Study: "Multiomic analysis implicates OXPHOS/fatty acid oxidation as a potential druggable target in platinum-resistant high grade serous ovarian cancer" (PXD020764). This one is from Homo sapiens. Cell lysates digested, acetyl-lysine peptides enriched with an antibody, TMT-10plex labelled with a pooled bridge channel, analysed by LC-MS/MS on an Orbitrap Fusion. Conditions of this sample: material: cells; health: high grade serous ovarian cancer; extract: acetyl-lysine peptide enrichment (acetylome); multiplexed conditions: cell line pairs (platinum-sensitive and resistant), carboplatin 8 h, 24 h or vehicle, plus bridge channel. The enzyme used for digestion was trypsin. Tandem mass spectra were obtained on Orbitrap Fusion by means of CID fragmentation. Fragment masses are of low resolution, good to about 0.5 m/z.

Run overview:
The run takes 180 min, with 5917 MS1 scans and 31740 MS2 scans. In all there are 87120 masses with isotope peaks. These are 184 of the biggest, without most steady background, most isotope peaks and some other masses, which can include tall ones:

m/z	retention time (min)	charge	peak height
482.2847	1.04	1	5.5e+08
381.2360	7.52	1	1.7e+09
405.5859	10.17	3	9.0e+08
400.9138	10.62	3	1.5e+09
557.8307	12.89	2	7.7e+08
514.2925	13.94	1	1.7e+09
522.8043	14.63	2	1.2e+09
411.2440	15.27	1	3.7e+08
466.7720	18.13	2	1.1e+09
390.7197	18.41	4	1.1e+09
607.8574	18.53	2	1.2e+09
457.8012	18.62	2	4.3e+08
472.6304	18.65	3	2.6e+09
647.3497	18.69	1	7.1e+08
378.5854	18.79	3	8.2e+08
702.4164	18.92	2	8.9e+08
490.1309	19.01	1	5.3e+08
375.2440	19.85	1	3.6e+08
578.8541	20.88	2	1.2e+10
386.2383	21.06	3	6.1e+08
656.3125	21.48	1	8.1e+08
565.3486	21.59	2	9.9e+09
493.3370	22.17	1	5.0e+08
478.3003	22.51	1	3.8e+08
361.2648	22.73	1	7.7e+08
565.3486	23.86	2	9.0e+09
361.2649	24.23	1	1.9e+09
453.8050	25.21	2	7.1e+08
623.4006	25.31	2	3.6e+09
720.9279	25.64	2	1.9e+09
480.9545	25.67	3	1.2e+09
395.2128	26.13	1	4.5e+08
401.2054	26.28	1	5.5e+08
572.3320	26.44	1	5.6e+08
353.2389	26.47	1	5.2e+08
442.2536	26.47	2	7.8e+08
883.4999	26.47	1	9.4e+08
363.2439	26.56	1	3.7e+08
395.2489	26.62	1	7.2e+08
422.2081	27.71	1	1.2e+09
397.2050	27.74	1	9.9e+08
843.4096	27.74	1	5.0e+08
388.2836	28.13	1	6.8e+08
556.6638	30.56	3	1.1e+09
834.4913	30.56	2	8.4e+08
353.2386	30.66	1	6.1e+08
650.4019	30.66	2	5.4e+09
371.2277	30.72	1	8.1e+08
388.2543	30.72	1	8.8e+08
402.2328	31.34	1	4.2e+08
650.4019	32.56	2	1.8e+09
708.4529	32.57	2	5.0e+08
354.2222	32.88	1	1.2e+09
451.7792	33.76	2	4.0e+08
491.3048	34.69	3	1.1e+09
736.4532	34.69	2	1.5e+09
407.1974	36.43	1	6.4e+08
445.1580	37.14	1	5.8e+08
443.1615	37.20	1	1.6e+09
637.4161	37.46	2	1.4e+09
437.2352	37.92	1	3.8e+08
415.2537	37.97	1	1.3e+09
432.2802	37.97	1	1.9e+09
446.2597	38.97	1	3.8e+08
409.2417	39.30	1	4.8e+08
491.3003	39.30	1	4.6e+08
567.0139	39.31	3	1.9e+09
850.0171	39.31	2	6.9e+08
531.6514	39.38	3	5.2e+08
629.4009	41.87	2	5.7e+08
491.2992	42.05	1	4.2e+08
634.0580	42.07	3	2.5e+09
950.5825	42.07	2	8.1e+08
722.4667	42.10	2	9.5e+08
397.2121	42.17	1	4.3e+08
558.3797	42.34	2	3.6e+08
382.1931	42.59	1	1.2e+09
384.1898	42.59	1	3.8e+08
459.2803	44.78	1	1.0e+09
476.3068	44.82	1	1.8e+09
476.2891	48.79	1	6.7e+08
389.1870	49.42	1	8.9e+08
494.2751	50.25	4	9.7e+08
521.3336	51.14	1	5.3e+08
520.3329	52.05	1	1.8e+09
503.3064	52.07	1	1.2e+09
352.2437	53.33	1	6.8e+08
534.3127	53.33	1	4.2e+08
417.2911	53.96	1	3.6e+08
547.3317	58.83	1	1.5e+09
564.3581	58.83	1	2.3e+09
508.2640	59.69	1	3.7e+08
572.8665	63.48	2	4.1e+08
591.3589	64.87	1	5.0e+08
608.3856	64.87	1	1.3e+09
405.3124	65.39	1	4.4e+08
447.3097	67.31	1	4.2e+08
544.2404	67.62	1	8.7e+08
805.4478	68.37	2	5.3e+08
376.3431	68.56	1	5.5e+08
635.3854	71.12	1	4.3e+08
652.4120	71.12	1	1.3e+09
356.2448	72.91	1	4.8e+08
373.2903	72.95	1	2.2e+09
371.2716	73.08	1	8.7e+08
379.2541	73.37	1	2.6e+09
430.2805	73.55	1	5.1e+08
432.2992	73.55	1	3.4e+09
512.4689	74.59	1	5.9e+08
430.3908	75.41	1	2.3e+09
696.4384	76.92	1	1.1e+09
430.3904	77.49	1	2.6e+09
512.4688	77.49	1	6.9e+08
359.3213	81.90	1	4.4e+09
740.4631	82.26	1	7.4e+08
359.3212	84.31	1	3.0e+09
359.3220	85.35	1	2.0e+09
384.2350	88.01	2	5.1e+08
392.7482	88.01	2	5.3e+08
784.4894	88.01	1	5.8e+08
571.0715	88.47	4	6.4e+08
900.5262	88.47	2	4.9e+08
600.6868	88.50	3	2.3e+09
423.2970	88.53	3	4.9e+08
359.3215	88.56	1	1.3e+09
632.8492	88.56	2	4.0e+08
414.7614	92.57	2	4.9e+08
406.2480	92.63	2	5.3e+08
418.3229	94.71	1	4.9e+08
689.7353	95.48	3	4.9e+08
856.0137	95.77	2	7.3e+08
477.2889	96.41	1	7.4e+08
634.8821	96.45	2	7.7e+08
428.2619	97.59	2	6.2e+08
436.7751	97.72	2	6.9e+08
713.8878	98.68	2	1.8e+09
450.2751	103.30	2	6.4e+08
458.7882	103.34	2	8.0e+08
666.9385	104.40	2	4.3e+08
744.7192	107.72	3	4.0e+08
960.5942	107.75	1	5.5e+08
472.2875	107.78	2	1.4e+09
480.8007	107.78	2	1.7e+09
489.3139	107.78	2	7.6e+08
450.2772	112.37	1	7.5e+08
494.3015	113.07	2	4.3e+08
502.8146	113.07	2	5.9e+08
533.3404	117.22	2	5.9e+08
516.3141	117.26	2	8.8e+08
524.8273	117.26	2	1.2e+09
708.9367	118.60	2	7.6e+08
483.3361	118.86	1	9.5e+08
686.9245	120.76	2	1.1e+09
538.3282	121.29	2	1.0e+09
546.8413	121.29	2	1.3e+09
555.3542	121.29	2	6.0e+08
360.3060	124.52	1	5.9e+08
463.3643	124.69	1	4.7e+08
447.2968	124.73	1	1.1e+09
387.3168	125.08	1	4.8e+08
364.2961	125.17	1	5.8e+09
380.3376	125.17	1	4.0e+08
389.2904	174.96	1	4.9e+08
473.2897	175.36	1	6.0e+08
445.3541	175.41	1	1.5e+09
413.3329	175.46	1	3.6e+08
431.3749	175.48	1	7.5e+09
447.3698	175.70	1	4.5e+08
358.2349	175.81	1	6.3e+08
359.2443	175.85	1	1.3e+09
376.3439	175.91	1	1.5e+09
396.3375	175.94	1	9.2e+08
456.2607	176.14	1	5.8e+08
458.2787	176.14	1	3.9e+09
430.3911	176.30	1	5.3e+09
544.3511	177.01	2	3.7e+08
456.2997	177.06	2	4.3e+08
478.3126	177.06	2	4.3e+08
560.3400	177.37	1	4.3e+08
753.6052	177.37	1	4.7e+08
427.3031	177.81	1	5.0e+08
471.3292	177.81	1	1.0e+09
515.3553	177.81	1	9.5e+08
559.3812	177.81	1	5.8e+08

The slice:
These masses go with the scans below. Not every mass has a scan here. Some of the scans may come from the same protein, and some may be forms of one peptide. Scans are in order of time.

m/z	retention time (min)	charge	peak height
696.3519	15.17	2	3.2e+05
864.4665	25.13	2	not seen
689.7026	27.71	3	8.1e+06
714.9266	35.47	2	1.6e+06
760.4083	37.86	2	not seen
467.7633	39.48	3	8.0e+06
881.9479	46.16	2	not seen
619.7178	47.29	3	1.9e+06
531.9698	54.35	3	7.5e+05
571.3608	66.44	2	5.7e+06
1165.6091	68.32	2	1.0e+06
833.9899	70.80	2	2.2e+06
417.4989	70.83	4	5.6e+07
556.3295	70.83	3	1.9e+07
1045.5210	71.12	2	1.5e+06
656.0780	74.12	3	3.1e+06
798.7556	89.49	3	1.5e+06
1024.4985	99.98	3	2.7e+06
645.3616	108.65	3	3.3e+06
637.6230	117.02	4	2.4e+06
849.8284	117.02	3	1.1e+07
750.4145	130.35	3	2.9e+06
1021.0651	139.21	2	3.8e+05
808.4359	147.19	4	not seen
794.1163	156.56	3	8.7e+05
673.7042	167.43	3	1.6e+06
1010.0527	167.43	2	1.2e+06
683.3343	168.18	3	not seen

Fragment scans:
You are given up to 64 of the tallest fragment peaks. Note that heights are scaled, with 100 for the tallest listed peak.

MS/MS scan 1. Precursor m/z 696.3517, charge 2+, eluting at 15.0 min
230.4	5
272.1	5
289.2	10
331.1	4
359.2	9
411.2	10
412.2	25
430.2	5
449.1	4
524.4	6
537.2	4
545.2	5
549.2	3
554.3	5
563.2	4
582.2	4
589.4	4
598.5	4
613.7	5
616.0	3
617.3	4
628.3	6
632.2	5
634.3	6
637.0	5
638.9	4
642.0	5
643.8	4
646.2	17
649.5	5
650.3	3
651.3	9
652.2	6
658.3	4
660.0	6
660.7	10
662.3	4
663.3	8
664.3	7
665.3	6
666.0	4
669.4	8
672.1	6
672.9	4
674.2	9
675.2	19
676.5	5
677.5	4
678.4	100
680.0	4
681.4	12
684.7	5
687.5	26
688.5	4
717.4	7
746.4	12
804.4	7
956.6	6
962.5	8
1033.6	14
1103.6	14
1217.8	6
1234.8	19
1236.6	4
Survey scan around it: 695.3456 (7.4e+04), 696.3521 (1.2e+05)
Assignments:
precursor-H2O 2+: 687.5
b2-H2O: 412.2
y5: 675.2
b4: 646.2
y9: 1033.6
b8: 1103.6
y6: 746.4
y2: 289.2
b1: 359.2
y8: 962.5
b5: 717.4
b6: 804.4
b4-H2O: 628.3
b7-H2O: 956.6
y2-NH3: 272.1
b2: 430.2
y5-NH3: 658.3
Match: [+229.1629]-EASEASK[+42.0106]ENR
Confidence: near certain
Source protein: La-related protein 7 (LARP7, Q4G0J3)

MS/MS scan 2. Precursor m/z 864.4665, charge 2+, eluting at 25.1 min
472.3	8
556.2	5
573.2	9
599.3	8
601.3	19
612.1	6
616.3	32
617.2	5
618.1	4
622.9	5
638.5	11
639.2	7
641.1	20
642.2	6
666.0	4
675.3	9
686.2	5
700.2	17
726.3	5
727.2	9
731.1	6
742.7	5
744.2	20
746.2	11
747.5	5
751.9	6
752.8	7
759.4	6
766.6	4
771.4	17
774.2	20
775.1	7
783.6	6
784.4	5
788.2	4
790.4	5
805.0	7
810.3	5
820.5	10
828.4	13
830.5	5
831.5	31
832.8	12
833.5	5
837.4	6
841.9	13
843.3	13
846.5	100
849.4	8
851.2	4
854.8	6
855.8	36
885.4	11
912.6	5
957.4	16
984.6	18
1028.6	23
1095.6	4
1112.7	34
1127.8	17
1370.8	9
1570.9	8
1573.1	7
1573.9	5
Assignments:
precursor-H2O 2+: 855.8
b8: 1112.7
y5: 616.3
y9: 1028.6
y6: 744.2
b3: 601.3
b7: 984.6
b4: 700.2
y10: 1127.8
b5: 771.4
y8: 957.4
y7: 843.3
b6: 885.4
y12: 1370.8
a3: 573.2
y5-NH3: 599.3
b2: 472.3
y6-H2O: 726.3
y5 isotope: 617.2
b8-NH3: 1095.6
Match: [+229.1629]-QNEVANVQPSSK[+42.0106]R
Confidence: near certain
Source protein: PAX-interacting protein 1 (PAXIP1, Q6ZW49)

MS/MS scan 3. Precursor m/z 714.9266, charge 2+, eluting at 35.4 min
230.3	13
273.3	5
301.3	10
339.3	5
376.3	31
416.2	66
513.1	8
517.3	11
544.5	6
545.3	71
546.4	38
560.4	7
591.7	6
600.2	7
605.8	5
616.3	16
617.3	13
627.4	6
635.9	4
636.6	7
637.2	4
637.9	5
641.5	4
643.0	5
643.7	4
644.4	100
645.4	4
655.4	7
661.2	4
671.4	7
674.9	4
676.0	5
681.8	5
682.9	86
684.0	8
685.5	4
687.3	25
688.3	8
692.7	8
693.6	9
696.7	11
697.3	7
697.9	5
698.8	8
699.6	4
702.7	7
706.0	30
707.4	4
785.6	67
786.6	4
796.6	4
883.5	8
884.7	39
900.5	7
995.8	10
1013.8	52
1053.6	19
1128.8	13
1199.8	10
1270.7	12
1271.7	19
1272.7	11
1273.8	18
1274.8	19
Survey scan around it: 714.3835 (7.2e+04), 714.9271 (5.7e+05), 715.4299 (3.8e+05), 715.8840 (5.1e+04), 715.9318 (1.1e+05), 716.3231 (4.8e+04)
Assignments:
b4: 644.4
b3: 545.3
y5: 785.6
b2: 416.2
y7: 1013.8
y6: 884.7
y2: 546.4
y1: 376.3
precursor-H2O 2+: 706.0
b8: 1053.6
a4: 616.3
y8: 1128.8
a3: 517.3
b1: 301.3
b7: 883.5
b5-H2O: 697.3
b4-NH3: 627.4
a1: 273.3
b4 isotope: 645.4
y5 isotope: 786.6
Match: [+229.1629]-ADEVAPAK[+42.0106]K[+229.1629]
Confidence: near certain
Source protein: ATP-citrate synthase (ACLY, P53396)

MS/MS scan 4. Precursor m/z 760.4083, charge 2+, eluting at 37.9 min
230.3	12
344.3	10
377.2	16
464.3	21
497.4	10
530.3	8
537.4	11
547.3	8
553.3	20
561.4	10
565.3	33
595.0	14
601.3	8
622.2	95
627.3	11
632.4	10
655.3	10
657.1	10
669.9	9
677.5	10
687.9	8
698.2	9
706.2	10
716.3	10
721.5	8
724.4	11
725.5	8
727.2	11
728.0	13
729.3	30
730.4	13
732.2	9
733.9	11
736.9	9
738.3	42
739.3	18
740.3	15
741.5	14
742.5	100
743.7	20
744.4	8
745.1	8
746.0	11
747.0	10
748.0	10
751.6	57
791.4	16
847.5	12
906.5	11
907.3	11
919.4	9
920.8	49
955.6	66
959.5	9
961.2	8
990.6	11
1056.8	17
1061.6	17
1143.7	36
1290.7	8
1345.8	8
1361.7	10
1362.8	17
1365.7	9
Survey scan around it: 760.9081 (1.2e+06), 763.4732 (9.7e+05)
Assignments:
y8: 955.6
precursor-H2O 2+: 751.6
y10: 1143.7
b3: 565.3
y6: 729.3
b2: 464.3
b8: 1061.6
b1: 377.2
b5: 791.4
y6 isotope: 730.4
b7: 990.6
a3: 537.4
b6: 919.4
y5: 601.3
y4: 530.3
b10: 1345.8
b3-H2O: 547.3
Match: [+229.1629]-FSTPEQAAK[+42.0106]NR
Confidence: near certain
Source protein: Heterogeneous nuclear ribonucleoprotein L (HNRNPL, P14866)

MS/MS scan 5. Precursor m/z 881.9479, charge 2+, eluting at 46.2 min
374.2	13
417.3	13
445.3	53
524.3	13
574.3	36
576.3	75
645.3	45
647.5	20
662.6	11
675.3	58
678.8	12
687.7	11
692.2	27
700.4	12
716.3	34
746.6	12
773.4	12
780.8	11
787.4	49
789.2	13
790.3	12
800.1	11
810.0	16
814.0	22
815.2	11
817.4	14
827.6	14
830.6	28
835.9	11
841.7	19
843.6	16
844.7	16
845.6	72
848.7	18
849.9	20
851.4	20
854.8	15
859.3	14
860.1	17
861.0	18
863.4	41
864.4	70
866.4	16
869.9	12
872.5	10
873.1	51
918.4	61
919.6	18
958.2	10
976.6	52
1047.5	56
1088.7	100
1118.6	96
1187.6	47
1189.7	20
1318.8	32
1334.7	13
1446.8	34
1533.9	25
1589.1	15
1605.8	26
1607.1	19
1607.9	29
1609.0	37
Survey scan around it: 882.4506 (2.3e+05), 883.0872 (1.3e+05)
Assignments:
y13: 1088.7
b9: 1118.6
b4: 576.3
b6: 845.6
y12: 918.4
b5: 675.3
b8: 1047.5
b3: 445.3
b7: 976.6
precursor-H2O 2+: 873.1
y11: 787.4
y14: 1187.6
y9: 645.3
y8: 574.3
y10: 716.3
y17: 1446.8
y15: 1318.8
b10: 1189.7
b6-H2O: 827.6
b2: 374.2
a3: 417.3
Match: [+229.1629]-SGAMVK[+42.0106]MAAAGGGGGGGR
Confidence: near certain
Source protein: Heterogeneous nuclear ribonucleoprotein L (HNRNPL, P14866)

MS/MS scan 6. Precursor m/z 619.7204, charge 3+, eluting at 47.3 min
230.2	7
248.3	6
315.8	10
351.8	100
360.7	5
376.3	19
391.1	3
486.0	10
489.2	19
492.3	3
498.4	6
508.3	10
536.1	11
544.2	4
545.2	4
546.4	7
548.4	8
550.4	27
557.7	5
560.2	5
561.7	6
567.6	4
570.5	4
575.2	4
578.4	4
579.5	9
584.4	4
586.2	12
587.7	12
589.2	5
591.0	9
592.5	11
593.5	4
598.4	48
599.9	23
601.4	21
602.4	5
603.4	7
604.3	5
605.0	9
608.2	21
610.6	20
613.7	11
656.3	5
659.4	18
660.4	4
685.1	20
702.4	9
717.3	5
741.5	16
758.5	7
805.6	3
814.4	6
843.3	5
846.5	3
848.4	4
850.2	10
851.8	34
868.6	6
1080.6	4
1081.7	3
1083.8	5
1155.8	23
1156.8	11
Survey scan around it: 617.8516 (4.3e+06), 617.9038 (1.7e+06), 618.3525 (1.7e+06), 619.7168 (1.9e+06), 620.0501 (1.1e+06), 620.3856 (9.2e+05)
Assignments:
b2 2+: 351.8
b6 2+: 550.4
y8: 1155.8
b7 2+: 599.9
b8 2+: 685.1
y2: 489.2
y1: 376.3
y3: 659.4
b9 2+ or y4-NH3: 741.5
precursor-H2O 3+: 613.7
y8 isotope: 1156.8
b5 2+: 486.0
b2: 702.4
b7-H2O 2+: 591.0
y4: 758.5
y3 isotope: 660.4
y8 2+: 578.4
Match: [+229.1629]-K[+229.1629]DPGNEVK[+42.0106]LK[+229.1629]
Confidence: near certain
Source protein: Enoyl-CoA delta isomerase 2 (ECI2, O75521)

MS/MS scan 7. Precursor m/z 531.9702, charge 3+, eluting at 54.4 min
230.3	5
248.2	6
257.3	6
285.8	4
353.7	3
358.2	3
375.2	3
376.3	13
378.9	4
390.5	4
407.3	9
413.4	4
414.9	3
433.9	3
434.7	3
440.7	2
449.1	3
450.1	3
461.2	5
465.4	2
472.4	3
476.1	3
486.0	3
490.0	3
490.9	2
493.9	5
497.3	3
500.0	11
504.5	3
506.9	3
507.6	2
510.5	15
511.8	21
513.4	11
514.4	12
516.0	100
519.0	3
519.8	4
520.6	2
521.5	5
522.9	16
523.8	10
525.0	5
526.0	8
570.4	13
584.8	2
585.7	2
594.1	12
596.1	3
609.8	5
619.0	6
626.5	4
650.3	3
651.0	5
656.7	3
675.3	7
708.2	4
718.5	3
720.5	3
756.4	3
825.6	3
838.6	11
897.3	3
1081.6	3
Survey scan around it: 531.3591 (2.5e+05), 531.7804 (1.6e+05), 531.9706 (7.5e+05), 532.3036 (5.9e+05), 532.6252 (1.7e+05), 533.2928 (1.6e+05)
Assignments:
b2-H2O: 510.5
y1: 376.3
y3: 570.4
b4: 838.6
y2: 513.4
b7 3+: 407.3
precursor-H2O 3+: 526.0
y7 2+: 619.0
y4 2+: 378.9
y4: 756.4
b6: 1081.6
Match: [+229.1629]-QK[+42.0106]FYWGHK[+229.1629]
Confidence: near certain
Source protein: ATP-citrate synthase (ACLY, P53396)

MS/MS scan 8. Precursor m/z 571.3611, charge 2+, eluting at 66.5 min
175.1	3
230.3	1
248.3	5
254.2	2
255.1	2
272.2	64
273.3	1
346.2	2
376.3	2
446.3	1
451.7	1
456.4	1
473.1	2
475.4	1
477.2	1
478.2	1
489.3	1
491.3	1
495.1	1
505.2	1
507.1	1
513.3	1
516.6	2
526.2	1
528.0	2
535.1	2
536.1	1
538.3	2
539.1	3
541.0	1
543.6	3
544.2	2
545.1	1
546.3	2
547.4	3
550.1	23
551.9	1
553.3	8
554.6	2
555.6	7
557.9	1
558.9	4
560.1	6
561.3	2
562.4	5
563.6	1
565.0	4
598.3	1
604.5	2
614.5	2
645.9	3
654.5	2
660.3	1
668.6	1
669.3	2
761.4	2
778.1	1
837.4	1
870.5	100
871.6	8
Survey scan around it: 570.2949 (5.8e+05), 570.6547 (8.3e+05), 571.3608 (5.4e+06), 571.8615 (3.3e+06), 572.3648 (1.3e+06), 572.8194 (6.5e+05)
Assignments:
b6: 870.5
y2: 272.2
b6 isotope: 871.6
b3: 555.6
precursor-H2O 2+: 562.4
y1: 175.1
Match: [+229.1629]-LLVVTDPR
Confidence: toss-up
Source protein: Small ribosomal subunit protein uS2 (RPSA, P08865) (or a close relative), if the peptide is right

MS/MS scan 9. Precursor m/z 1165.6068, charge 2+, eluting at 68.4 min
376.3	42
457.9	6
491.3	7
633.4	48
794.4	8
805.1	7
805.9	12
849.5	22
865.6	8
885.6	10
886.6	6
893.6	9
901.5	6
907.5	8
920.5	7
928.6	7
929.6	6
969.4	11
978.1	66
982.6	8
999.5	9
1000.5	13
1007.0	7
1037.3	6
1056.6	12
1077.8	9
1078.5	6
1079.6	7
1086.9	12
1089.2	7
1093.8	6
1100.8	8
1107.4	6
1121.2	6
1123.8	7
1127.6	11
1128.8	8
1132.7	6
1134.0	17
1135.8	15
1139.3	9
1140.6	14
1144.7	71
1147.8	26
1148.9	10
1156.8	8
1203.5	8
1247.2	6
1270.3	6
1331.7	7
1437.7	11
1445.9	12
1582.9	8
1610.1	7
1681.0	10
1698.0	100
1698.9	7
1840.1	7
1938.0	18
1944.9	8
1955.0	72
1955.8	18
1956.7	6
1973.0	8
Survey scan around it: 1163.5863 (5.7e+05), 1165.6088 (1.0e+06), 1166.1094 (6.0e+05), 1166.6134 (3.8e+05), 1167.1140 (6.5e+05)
Assignments:
b12: 1698.0
b15: 1955.0
b15 2+: 978.1
y4: 633.4
y1: 376.3
b12 2+: 849.5
b15-NH3: 1938.0
b7: 1056.6
b10: 1445.9
y8: 1127.6
y10: 1437.7
y6: 885.6
b12-NH3: 1681.0
y7: 999.5
b6: 893.6
a6: 865.6
b5: 794.4
y7-NH3: 982.6
y15: 1944.9
b11: 1582.9
precursor-H2O 2+: 1156.8
b12 isotope: 1698.9
y2: 491.3
b9: 1331.7
b14 2+: 920.5
b14: 1840.1
y6 isotope: 886.6
Match: [+229.1629]-RGFGFVYFQNHDAADK[+229.1629]
Confidence: near certain
Source protein: Heterogeneous nuclear ribonucleoprotein A0 (HNRNPA0, Q13151)

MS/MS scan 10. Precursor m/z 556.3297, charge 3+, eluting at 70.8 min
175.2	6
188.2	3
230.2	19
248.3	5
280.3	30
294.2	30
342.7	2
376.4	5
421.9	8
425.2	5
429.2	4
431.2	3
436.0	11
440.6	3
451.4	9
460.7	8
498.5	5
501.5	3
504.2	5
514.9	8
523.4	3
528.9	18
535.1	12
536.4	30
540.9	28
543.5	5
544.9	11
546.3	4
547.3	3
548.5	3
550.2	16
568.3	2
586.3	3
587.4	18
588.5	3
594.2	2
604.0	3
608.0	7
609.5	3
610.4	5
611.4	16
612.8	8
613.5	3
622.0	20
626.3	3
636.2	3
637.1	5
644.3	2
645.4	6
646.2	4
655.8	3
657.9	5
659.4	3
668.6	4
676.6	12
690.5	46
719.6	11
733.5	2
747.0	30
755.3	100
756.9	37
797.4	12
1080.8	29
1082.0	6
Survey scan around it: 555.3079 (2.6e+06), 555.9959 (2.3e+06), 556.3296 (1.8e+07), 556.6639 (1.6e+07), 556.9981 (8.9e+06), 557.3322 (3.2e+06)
Assignments:
b6 2+: 690.5
b7 2+: 747.0
b1 2+: 294.2
y7: 1080.8
y7 2+: 540.9
b5 2+: 622.0
b4 2+: 528.9
b1: 587.4
y4: 611.4
y5: 797.4
b3 2+: 436.0
b6 3+: 460.7
y1: 175.2
y7 isotope: 1082.0
y3: 425.2
b1 isotope: 588.5
Match: [+229.1629]-K[+229.1629]PWWWHLR
Confidence: near certain
Source protein: Cystathionine beta-synthase (CBS, P35520)

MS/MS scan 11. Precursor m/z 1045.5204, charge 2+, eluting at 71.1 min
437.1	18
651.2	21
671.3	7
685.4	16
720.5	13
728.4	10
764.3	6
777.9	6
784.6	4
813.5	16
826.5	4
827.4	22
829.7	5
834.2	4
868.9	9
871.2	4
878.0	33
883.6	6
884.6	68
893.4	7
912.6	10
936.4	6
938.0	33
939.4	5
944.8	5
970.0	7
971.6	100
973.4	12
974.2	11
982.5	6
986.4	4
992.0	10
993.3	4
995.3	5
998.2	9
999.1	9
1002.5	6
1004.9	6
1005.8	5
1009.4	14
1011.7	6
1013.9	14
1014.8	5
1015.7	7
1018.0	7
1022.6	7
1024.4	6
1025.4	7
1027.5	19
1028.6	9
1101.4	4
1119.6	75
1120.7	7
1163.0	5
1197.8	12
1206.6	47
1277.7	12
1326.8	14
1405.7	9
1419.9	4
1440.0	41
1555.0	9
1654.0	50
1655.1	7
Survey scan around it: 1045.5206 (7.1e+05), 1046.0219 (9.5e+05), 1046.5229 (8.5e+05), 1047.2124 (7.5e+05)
Assignments:
b7: 971.6
y10: 1119.6
b6: 884.6
b13: 1654.0
y11: 1206.6
b11: 1440.0
b14 2+: 878.0
b13 2+: 827.4
y6: 651.2
y4: 437.1
b5: 813.5
b4: 685.4
b10: 1326.8
b11 2+: 720.5
b9: 1197.8
y12: 1277.7
b12: 1555.0
y13: 1405.7
y8: 893.4
y9: 1022.6
y10 isotope: 1120.7
b13 isotope: 1655.1
y7: 764.3
y10-H2O: 1101.4
Match: [+229.1629]-IATK[+42.0106]QASPEEIDVTSDD
Confidence: near certain
Source protein: Homeobox protein EMX2 (EMX2, Q04743)

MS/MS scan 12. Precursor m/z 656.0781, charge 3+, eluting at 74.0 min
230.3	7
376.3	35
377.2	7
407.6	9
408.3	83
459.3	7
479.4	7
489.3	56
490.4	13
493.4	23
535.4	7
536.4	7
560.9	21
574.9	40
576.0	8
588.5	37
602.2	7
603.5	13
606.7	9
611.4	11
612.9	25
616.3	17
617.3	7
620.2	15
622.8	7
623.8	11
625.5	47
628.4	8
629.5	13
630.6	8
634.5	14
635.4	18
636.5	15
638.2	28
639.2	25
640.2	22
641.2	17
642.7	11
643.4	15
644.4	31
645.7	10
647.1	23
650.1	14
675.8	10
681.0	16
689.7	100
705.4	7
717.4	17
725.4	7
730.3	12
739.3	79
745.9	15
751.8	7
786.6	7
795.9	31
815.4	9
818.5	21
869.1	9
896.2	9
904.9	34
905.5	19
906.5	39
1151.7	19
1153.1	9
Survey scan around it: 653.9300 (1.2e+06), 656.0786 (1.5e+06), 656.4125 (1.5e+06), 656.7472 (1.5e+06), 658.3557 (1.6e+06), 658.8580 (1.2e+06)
Assignments:
b3 2+: 408.3
b8 2+: 739.3
y2: 489.3
b6 2+: 625.5
b5 2+: 574.9
y3: 588.5
y1: 376.3
b9 2+: 795.9
b4 2+ or b8 3+: 493.4
y5: 818.5
y7: 1151.7
y4: 717.4
b7-H2O 2+: 681.0
precursor-H2O 3+: 650.1
y2 isotope: 490.4
b3: 815.4
y1 isotope: 377.2
Match: [+229.1629]-K[+229.1629]IDK[+42.0106]YTEVLK[+229.1629]
Confidence: near certain
Source protein: Large ribosomal subunit protein uL13 (RPL13A, P40429)

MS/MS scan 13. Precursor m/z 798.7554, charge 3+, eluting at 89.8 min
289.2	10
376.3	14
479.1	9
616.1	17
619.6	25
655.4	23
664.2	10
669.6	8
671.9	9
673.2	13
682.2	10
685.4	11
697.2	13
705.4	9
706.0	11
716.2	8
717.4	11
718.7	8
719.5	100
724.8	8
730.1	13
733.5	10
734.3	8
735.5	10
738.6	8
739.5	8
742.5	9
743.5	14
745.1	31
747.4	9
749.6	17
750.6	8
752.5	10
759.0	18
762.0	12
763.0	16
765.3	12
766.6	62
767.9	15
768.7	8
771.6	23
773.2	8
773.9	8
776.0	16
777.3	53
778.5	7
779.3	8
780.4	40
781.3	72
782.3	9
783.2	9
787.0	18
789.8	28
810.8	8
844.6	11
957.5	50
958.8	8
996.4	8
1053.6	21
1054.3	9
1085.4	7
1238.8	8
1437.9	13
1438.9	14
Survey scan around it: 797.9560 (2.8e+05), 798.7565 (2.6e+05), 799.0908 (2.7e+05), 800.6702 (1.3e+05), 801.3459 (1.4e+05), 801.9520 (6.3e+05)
Assignments:
b10 2+: 719.5
y8: 957.5
y12 2+: 745.1
b9 2+: 655.4
b16 2+: 1053.6
b11-H2O 2+: 759.0
b10 isotope: 1438.9
b4-H2O: 743.5
b10: 1437.9
y2: 289.2
y6: 747.4
y11 2+: 671.9
b8: 1238.8
y9: 1085.4
Match: [+229.1629]-RVYIGSFWAQPLQNTDNR
Confidence: near certain
Source protein: EH domain-containing protein 4 (EHD4, Q9H223)

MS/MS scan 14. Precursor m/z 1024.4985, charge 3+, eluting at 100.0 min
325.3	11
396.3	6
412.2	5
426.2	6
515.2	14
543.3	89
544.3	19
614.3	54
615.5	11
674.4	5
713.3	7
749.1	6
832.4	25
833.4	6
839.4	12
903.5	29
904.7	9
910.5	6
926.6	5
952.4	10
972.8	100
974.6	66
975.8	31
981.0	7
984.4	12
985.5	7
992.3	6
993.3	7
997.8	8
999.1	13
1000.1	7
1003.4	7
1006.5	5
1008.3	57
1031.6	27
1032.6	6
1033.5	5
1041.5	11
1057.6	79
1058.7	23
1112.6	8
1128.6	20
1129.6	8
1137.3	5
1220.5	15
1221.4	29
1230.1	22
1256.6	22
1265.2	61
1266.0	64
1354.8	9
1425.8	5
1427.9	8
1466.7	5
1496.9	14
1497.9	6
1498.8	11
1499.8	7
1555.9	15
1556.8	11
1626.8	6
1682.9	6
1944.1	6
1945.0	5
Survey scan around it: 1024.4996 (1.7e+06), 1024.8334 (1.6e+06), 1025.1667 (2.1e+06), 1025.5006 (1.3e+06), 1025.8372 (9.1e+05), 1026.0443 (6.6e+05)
Assignments:
y19 2+ or b18 2+: 972.8
y5: 543.3
y10: 1057.6
b8: 974.6
b24 2+: 1265.2
b19 2+: 1008.3
y6: 614.3
b7: 903.5
b9: 1031.6
b6: 832.4
y10 isotope: 1058.7
y11 or b10: 1128.6
y5 isotope: 544.3
b23-H2O 2+: 1220.5
b14: 1496.9
b19-H2O 2+: 999.1
y6 isotope: 615.5
b12: 1354.8
b14 2+: 749.1
b9 isotope: 1032.6
b14 isotope: 1497.9
b16: 1682.9
b6 isotope: 833.4
b13: 1425.8
Match: [+229.1629]-TEDSGLAAGPPEAAGENFAPC[+57.0215]SVAPGK[+42.0106]SL
Confidence: near certain
Source protein: FLYWCH family member 2 (FLYWCH2, Q96CP2)

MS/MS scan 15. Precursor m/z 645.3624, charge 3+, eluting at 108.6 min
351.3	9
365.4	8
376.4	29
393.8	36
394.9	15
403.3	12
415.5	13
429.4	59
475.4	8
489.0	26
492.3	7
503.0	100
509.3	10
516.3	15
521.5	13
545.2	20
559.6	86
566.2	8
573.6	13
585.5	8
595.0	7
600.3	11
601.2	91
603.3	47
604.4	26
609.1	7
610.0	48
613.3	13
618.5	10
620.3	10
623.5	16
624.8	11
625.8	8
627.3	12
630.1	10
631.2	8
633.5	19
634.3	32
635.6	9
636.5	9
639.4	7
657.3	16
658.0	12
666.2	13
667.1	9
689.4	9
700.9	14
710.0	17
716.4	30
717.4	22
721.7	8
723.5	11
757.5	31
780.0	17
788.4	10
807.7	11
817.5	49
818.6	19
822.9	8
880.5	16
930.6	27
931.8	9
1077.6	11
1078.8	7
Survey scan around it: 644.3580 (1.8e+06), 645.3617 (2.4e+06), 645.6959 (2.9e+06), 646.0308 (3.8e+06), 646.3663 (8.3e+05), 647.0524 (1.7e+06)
Assignments:
b8 2+: 503.0
b9 2+: 559.6
b7 2+: 429.4
y7: 817.5
b10 2+: 610.0
y5: 603.3
b6 2+: 393.8
b13-H2O 2+: 757.5
y6: 716.4
y8: 930.6
y7 isotope: 818.6
b12 2+: 710.0
b15 2+: 880.5
y4: 516.3
b11 2+: 666.2
y3: 403.3
y9: 1077.6
b3: 509.3
b5 2+: 365.4
b14 2+: 822.9
y9 isotope: 1078.8
b3-NH3: 492.3
precursor-H2O 3+: 639.4
Match: [+229.1629]-AAHGYGAFLTLSILDR
Confidence: near certain
Source protein: Proteasome subunit beta type-2 (PSMB2, P49721)

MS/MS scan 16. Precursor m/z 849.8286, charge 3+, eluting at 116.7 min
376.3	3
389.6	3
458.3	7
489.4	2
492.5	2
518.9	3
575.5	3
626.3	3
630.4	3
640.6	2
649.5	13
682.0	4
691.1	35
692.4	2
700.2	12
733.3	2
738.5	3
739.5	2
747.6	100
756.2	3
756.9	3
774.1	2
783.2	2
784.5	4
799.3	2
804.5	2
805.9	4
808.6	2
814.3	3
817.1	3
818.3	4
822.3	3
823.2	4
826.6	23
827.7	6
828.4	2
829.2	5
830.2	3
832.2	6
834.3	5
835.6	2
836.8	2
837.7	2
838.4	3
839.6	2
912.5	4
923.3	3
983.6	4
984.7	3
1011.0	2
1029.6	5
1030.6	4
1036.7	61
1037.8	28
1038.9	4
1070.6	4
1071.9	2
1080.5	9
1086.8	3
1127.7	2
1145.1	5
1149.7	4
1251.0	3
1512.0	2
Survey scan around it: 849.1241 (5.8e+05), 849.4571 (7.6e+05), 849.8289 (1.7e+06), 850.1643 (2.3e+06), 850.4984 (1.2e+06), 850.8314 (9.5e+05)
Assignments:
b13-H2O 2+: 747.6
y9: 1036.7
b12-H2O 2+: 691.1
y9 isotope: 1037.8
y7: 826.6
b11 2+: 649.5
b12 2+: 700.2
b19 2+: 1080.5
b2: 458.3
y7 isotope: 827.7
b8: 983.6
b6: 784.5
b9: 1070.6
b7: 912.5
b4: 626.3
b8 isotope: 984.7
y5: 630.4
y7-H2O: 808.6
b10: 1127.7
y14 2+: 783.2
Match: [+229.1629]-EVPASAQASGK[+42.0106]TLPIPVQITLR
Confidence: near certain
Source protein: Histone acetyltransferase KAT5 (KAT5, Q92993)

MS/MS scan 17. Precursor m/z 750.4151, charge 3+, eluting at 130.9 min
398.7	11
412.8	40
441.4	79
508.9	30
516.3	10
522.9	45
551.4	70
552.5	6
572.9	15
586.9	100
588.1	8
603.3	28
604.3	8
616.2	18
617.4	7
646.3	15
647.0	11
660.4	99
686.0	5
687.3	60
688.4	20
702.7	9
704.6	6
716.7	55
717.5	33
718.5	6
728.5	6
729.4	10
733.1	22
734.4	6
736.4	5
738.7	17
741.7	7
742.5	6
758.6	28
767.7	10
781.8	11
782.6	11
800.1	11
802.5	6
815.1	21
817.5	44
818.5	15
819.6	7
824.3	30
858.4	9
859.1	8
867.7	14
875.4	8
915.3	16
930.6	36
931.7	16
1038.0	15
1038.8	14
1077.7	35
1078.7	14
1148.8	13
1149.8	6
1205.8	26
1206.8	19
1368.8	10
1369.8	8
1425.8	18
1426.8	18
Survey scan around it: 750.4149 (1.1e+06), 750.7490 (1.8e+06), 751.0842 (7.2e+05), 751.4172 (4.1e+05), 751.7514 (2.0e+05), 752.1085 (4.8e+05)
Compared with scan 15, the neutral mass is about 315.16 Da heavier. The peaks in common include scan 15's y4, y5, y7, y8 and y9. Shifted by that mass, divided by the ion's charge: scan 15's b5 2+ to 522.9 (b8 2+ here), b6 2+ to 551.4 (b9 2+ here), b7 2+ to 586.9 (b10 2+ here), b8 2+ to 660.4 (b11 2+ here), b10 2+ to 767.7 (b13 2+ here).
Assignments:
b10 2+: 586.9
b11 2+: 660.4
b7 2+: 441.4
b9 2+: 551.4
b5: 687.3
y6 or b12 2+: 716.7
b8 2+: 522.9
y7: 817.5
b6 2+: 412.8
y8: 930.6
y9: 1077.7
b6 or b14 2+: 824.3
y5: 603.3
b13-H2O 2+: 758.6
y11: 1205.8
b14-H2O 2+: 815.1
b5 isotope: 688.4
y11 isotope: 1206.8
y13 isotope: 1426.8
b4: 616.2
y13: 1425.8
y8 isotope: 931.7
b16-H2O 2+: 915.3
y7 isotope: 818.5
b18 2+: 1038.0
b15 2+: 867.7
y9 isotope: 1078.7
y10: 1148.8
y14 2+: 781.8
y12: 1368.8
y4: 516.3
b13 2+: 767.7
y12 isotope: 1369.8
y5 isotope: 604.3
b4 isotope: 617.4
y13-H2O 2+: 704.6
y10 isotope: 1149.8
Match: [+229.1629]-APFAAHGYGAFLTLSILDR
Confidence: near certain
Source protein: Proteasome subunit beta type-2 (PSMB2, P49721)

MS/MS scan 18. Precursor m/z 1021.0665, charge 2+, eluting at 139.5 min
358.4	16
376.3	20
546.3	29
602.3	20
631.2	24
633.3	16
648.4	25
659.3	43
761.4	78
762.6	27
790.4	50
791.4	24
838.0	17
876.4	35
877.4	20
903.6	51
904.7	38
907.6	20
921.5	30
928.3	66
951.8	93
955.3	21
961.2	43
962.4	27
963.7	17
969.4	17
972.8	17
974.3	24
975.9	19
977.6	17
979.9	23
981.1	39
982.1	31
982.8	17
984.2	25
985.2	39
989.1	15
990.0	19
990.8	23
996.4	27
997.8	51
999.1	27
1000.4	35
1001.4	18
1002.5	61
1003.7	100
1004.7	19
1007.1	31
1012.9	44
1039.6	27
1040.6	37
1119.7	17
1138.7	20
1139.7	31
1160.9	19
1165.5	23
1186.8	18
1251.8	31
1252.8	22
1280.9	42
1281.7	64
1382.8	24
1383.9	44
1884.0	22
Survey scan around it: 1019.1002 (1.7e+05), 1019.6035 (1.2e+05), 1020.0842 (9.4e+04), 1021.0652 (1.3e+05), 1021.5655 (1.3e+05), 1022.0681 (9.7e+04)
Assignments:
y5: 761.4
b8: 1002.5
b7: 903.6
b6: 790.4
precursor-NH3 2+: 1012.9
b5: 659.3
b7 isotope: 904.7
y6: 876.4
y9: 1251.8
b4: 546.3
y7: 1039.6
y4: 648.4
a5 or y4-NH3: 631.2
b6 isotope: 791.4
y10: 1382.8
b9: 1165.5
y9 isotope: 1252.8
y1: 376.3
y6 isotope: 877.4
y8: 1138.7
Match: [+229.1629]-GAMGIMLVYDITNGK[+229.1629]
Confidence: near certain
Source protein: Ras-related protein Rab-10 (RAB10, P61026)

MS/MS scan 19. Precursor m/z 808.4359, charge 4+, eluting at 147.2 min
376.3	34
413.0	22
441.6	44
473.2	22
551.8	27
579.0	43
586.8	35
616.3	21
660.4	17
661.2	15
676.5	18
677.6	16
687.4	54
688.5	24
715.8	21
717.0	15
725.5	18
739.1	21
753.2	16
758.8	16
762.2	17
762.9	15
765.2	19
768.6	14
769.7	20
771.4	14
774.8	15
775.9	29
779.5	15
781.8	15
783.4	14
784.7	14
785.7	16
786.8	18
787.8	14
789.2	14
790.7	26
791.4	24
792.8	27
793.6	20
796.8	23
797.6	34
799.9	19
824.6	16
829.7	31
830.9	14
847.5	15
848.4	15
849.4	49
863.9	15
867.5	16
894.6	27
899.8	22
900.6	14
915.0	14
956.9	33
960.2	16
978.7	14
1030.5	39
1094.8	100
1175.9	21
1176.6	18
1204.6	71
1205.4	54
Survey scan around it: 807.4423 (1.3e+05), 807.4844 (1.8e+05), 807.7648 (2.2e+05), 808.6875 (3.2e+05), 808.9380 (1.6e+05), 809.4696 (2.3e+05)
Relative to scan 17, the neutral mass is about 981.49 Da heavier. The peaks in common include scan 17's b4, b5, b6 2+, b7 2+, b10 2+, b11 2+ and b15 2+.
Assignments:
y21 2+: 1204.6
b5: 687.4
y14 2+: 849.4
b7 2+: 441.6
y9 2+: 579.0
y17 2+: 1030.5
b10 2+: 586.8
y16 2+: 956.9
b5 isotope: 688.5
b6 2+: 413.0
y20 2+: 1175.9
b4: 616.3
b11 2+: 660.4
b15 2+: 867.5
Match: [+229.1629]-APFAAHGYGAFLTLSILDRYYTPTISR
Confidence: very likely
Source protein: Proteasome subunit beta type-2 (PSMB2, P49721)

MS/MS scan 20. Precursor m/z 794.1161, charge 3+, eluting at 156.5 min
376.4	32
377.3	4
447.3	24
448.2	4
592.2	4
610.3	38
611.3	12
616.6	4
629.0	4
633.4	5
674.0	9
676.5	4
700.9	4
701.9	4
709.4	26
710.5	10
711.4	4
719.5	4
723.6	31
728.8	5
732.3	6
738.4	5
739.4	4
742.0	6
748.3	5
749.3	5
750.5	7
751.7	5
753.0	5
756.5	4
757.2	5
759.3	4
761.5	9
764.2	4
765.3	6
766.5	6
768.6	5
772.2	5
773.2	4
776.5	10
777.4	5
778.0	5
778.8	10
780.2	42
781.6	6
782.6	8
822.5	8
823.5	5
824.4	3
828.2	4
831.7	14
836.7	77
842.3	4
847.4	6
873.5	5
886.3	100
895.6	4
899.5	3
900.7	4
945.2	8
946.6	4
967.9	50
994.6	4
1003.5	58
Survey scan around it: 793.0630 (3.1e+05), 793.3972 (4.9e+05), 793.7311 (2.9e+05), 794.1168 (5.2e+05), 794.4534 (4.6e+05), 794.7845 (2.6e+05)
Assignments:
b14 2+: 886.3
b13 2+: 836.7
b16 2+: 1003.5
b15 2+: 967.9
b12 2+: 780.2
y3: 610.3
y1: 376.4
b11 2+: 723.6
y4: 709.4
y2: 447.3
y3 isotope: 611.3
y4 isotope: 710.5
b10 2+: 674.0
y5: 822.5
y5 isotope: 823.5
b5-H2O: 873.5
y2 isotope: 448.2
Match: [+229.1629]-FWITNGPDADVLIVYAK[+229.1629]
Confidence: near certain
Source protein: Isovaleryl-CoA dehydrogenase, mitochondrial (IVD, P26440)

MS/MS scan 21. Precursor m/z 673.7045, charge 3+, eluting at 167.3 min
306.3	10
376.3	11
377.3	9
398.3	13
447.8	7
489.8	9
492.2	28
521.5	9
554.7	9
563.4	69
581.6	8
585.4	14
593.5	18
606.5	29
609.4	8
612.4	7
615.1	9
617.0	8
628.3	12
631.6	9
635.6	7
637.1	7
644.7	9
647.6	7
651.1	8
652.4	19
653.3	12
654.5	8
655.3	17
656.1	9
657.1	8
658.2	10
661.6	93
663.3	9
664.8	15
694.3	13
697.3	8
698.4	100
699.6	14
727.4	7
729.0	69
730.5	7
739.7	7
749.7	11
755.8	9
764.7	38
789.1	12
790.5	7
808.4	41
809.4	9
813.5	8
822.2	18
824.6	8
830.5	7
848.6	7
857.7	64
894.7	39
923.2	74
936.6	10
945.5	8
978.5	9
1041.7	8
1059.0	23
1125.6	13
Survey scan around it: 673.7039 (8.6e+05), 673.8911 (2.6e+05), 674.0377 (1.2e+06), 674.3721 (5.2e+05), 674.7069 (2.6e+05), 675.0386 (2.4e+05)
Assignments:
b4: 698.4
y11 2+: 661.6
b14 2+: 923.2
b10 2+: 729.0
y9 2+ or y5: 563.4
b13 2+: 857.7
y7: 808.4
b6: 894.7
b11 2+: 764.7
b8 2+: 606.5
y4: 492.2
y11-H2O 2+: 652.4
b12 2+ or y14-H2O 2+: 822.2
b3: 585.4
b4 isotope: 699.6
y6: 694.3
y9: 1125.6
y2: 306.3
b7 2+: 521.5
y3: 377.3
y8: 978.5
b9 2+: 663.3
y7 isotope: 809.4
y8 2+: 489.8
b7: 1041.7
b13-H2O 2+: 848.6
b6 2+: 447.8
Match: [+229.1629]-EILIPVFK[+42.0106]NMADAMR
Confidence: near certain
Source protein: ATP-citrate synthase (ACLY, P53396)

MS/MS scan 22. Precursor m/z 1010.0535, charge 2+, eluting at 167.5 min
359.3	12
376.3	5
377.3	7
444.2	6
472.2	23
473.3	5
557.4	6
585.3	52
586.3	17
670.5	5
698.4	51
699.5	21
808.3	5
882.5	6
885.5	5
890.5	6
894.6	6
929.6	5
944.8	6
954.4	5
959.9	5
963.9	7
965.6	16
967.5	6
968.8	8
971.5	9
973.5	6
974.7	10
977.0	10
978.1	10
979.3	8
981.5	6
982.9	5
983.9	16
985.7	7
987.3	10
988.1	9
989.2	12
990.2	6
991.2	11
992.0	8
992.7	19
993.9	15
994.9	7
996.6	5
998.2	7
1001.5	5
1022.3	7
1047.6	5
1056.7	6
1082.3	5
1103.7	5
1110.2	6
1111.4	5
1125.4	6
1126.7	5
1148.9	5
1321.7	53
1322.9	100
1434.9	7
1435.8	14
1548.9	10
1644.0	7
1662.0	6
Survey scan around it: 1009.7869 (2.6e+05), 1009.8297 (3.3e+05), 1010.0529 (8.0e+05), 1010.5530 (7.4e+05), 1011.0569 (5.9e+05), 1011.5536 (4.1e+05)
The same neutral mass as scan 21, at another charge and at about the same time. Shared peaks include that scan's b3, b4, b6, y3, y7 and y9.
Assignments:
y11: 1321.7
b3: 585.3
b4: 698.4
b2: 472.2
b4 isotope: 699.5
b3 isotope: 586.3
b1: 359.3
y3: 377.3
y9: 1125.4
a3: 557.4
a2: 444.2
b6: 894.6
a4: 670.5
b2 isotope: 473.3
y7: 808.3
Match: [+229.1629]-EILIPVFK[+42.0106]NMADAMR
Confidence: near certain
Source protein: ATP-citrate synthase (ACLY, P53396)

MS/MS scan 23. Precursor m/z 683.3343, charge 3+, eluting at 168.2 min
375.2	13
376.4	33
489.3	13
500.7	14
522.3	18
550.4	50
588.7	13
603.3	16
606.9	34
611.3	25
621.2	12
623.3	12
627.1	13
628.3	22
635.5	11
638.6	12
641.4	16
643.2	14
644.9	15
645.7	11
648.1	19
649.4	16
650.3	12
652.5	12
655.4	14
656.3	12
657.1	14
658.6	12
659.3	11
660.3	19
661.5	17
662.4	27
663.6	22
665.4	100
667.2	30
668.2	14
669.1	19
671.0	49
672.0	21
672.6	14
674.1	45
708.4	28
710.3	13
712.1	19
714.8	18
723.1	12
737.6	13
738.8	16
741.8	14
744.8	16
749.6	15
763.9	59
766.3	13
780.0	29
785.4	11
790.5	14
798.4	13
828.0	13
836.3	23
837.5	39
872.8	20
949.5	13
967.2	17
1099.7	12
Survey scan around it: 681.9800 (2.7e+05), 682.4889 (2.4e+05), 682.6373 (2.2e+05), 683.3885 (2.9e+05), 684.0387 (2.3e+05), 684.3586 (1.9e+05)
Assignments:
b10 2+: 763.9
b7 2+: 550.4
b9 2+: 671.0
b11 2+: 837.5
b8 2+: 606.9
y5: 708.4
y6: 836.3
y10 2+: 669.1
y4: 522.3
y7: 949.5
y9 2+: 588.7
y3: 375.2
Match: [+229.1629]-GYDFC[+57.0215]QVLQWFAER
Confidence: very likely
Source protein: EH domain-containing protein 4 (EHD4, Q9H223)

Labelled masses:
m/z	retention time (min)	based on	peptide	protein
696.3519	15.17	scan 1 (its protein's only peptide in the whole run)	[+229.1629]-EASEASK[+42.0106]ENR	LARP7 (rests on one peptide)
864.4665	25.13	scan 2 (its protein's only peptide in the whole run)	[+229.1629]-QNEVANVQPSSK[+42.0106]R	PAXIP1 (rests on one peptide)
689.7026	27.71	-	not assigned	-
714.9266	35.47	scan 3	[+229.1629]-ADEVAPAK[+42.0106]K[+229.1629]	ACLY
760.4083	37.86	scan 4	[+229.1629]-FSTPEQAAK[+42.0106]NR	HNRNPL
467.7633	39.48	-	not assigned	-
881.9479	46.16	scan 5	[+229.1629]-SGAMVK[+42.0106]MAAAGGGGGGGR	HNRNPL
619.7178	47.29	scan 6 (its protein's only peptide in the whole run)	[+229.1629]-K[+229.1629]DPGNEVK[+42.0106]LK[+229.1629]	ECI2 (rests on one peptide)
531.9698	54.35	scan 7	[+229.1629]-QK[+42.0106]FYWGHK[+229.1629]	ACLY
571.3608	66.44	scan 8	[+229.1629]-LLVVTDPR (only a guess)	RPSA (or a close relative), if the peptide is right
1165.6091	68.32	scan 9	[+229.1629]-RGFGFVYFQNHDAADK[+229.1629]	HNRNPA0
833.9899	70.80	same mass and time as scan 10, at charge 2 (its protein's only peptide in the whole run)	[+229.1629]-K[+229.1629]PWWWHLR	CBS (rests on one peptide)
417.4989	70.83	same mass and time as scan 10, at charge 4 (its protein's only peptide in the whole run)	[+229.1629]-K[+229.1629]PWWWHLR	CBS (rests on one peptide)
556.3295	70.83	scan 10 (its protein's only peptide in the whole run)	[+229.1629]-K[+229.1629]PWWWHLR	CBS (rests on one peptide)
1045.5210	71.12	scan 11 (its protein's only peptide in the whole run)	[+229.1629]-IATK[+42.0106]QASPEEIDVTSDD	EMX2 (rests on one peptide)
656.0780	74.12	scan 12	[+229.1629]-K[+229.1629]IDK[+42.0106]YTEVLK[+229.1629]	RPL13A
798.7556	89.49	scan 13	[+229.1629]-RVYIGSFWAQPLQNTDNR	EHD4
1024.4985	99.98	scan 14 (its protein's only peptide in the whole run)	[+229.1629]-TEDSGLAAGPPEAAGENFAPC[+57.0215]SVAPGK[+42.0106]SL	FLYWCH2 (rests on one peptide)
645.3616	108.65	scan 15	[+229.1629]-AAHGYGAFLTLSILDR	PSMB2
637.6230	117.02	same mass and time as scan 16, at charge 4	[+229.1629]-EVPASAQASGK[+42.0106]TLPIPVQITLR	KAT5
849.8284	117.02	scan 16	[+229.1629]-EVPASAQASGK[+42.0106]TLPIPVQITLR	KAT5
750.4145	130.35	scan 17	[+229.1629]-APFAAHGYGAFLTLSILDR	PSMB2
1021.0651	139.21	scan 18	[+229.1629]-GAMGIMLVYDITNGK[+229.1629]	RAB10
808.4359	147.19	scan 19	[+229.1629]-APFAAHGYGAFLTLSILDRYYTPTISR	PSMB2
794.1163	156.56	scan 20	[+229.1629]-FWITNGPDADVLIVYAK[+229.1629]	IVD
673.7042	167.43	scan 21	[+229.1629]-EILIPVFK[+42.0106]NMADAMR	ACLY
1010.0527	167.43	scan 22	[+229.1629]-EILIPVFK[+42.0106]NMADAMR	ACLY
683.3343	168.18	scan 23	[+229.1629]-GYDFC[+57.0215]QVLQWFAER	EHD4

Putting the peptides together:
- Scans 3, 7, 21 and 22: 3 peptides of ATP-citrate synthase (ACLY, P53396). These scans cover residues 461-469 and 539-561 of its 1101 residues.
- Scans 4 and 5: 2 peptides of Heterogeneous nuclear ribonucleoprotein L (HNRNPL, P14866). These scans cover residues 29-46 and 485-495 of its 589 residues.
- Scans 13 and 23: 2 peptides of EH domain-containing protein 4 (EHD4, Q9H223). These scans cover residues 171-184 and 254-271 of its 541 residues.
- Scans 15, 17 and 19: 3 peptides of Proteasome subunit beta type-2 (PSMB2, P49721). These scans cover residues 127-153 of its 201 residues.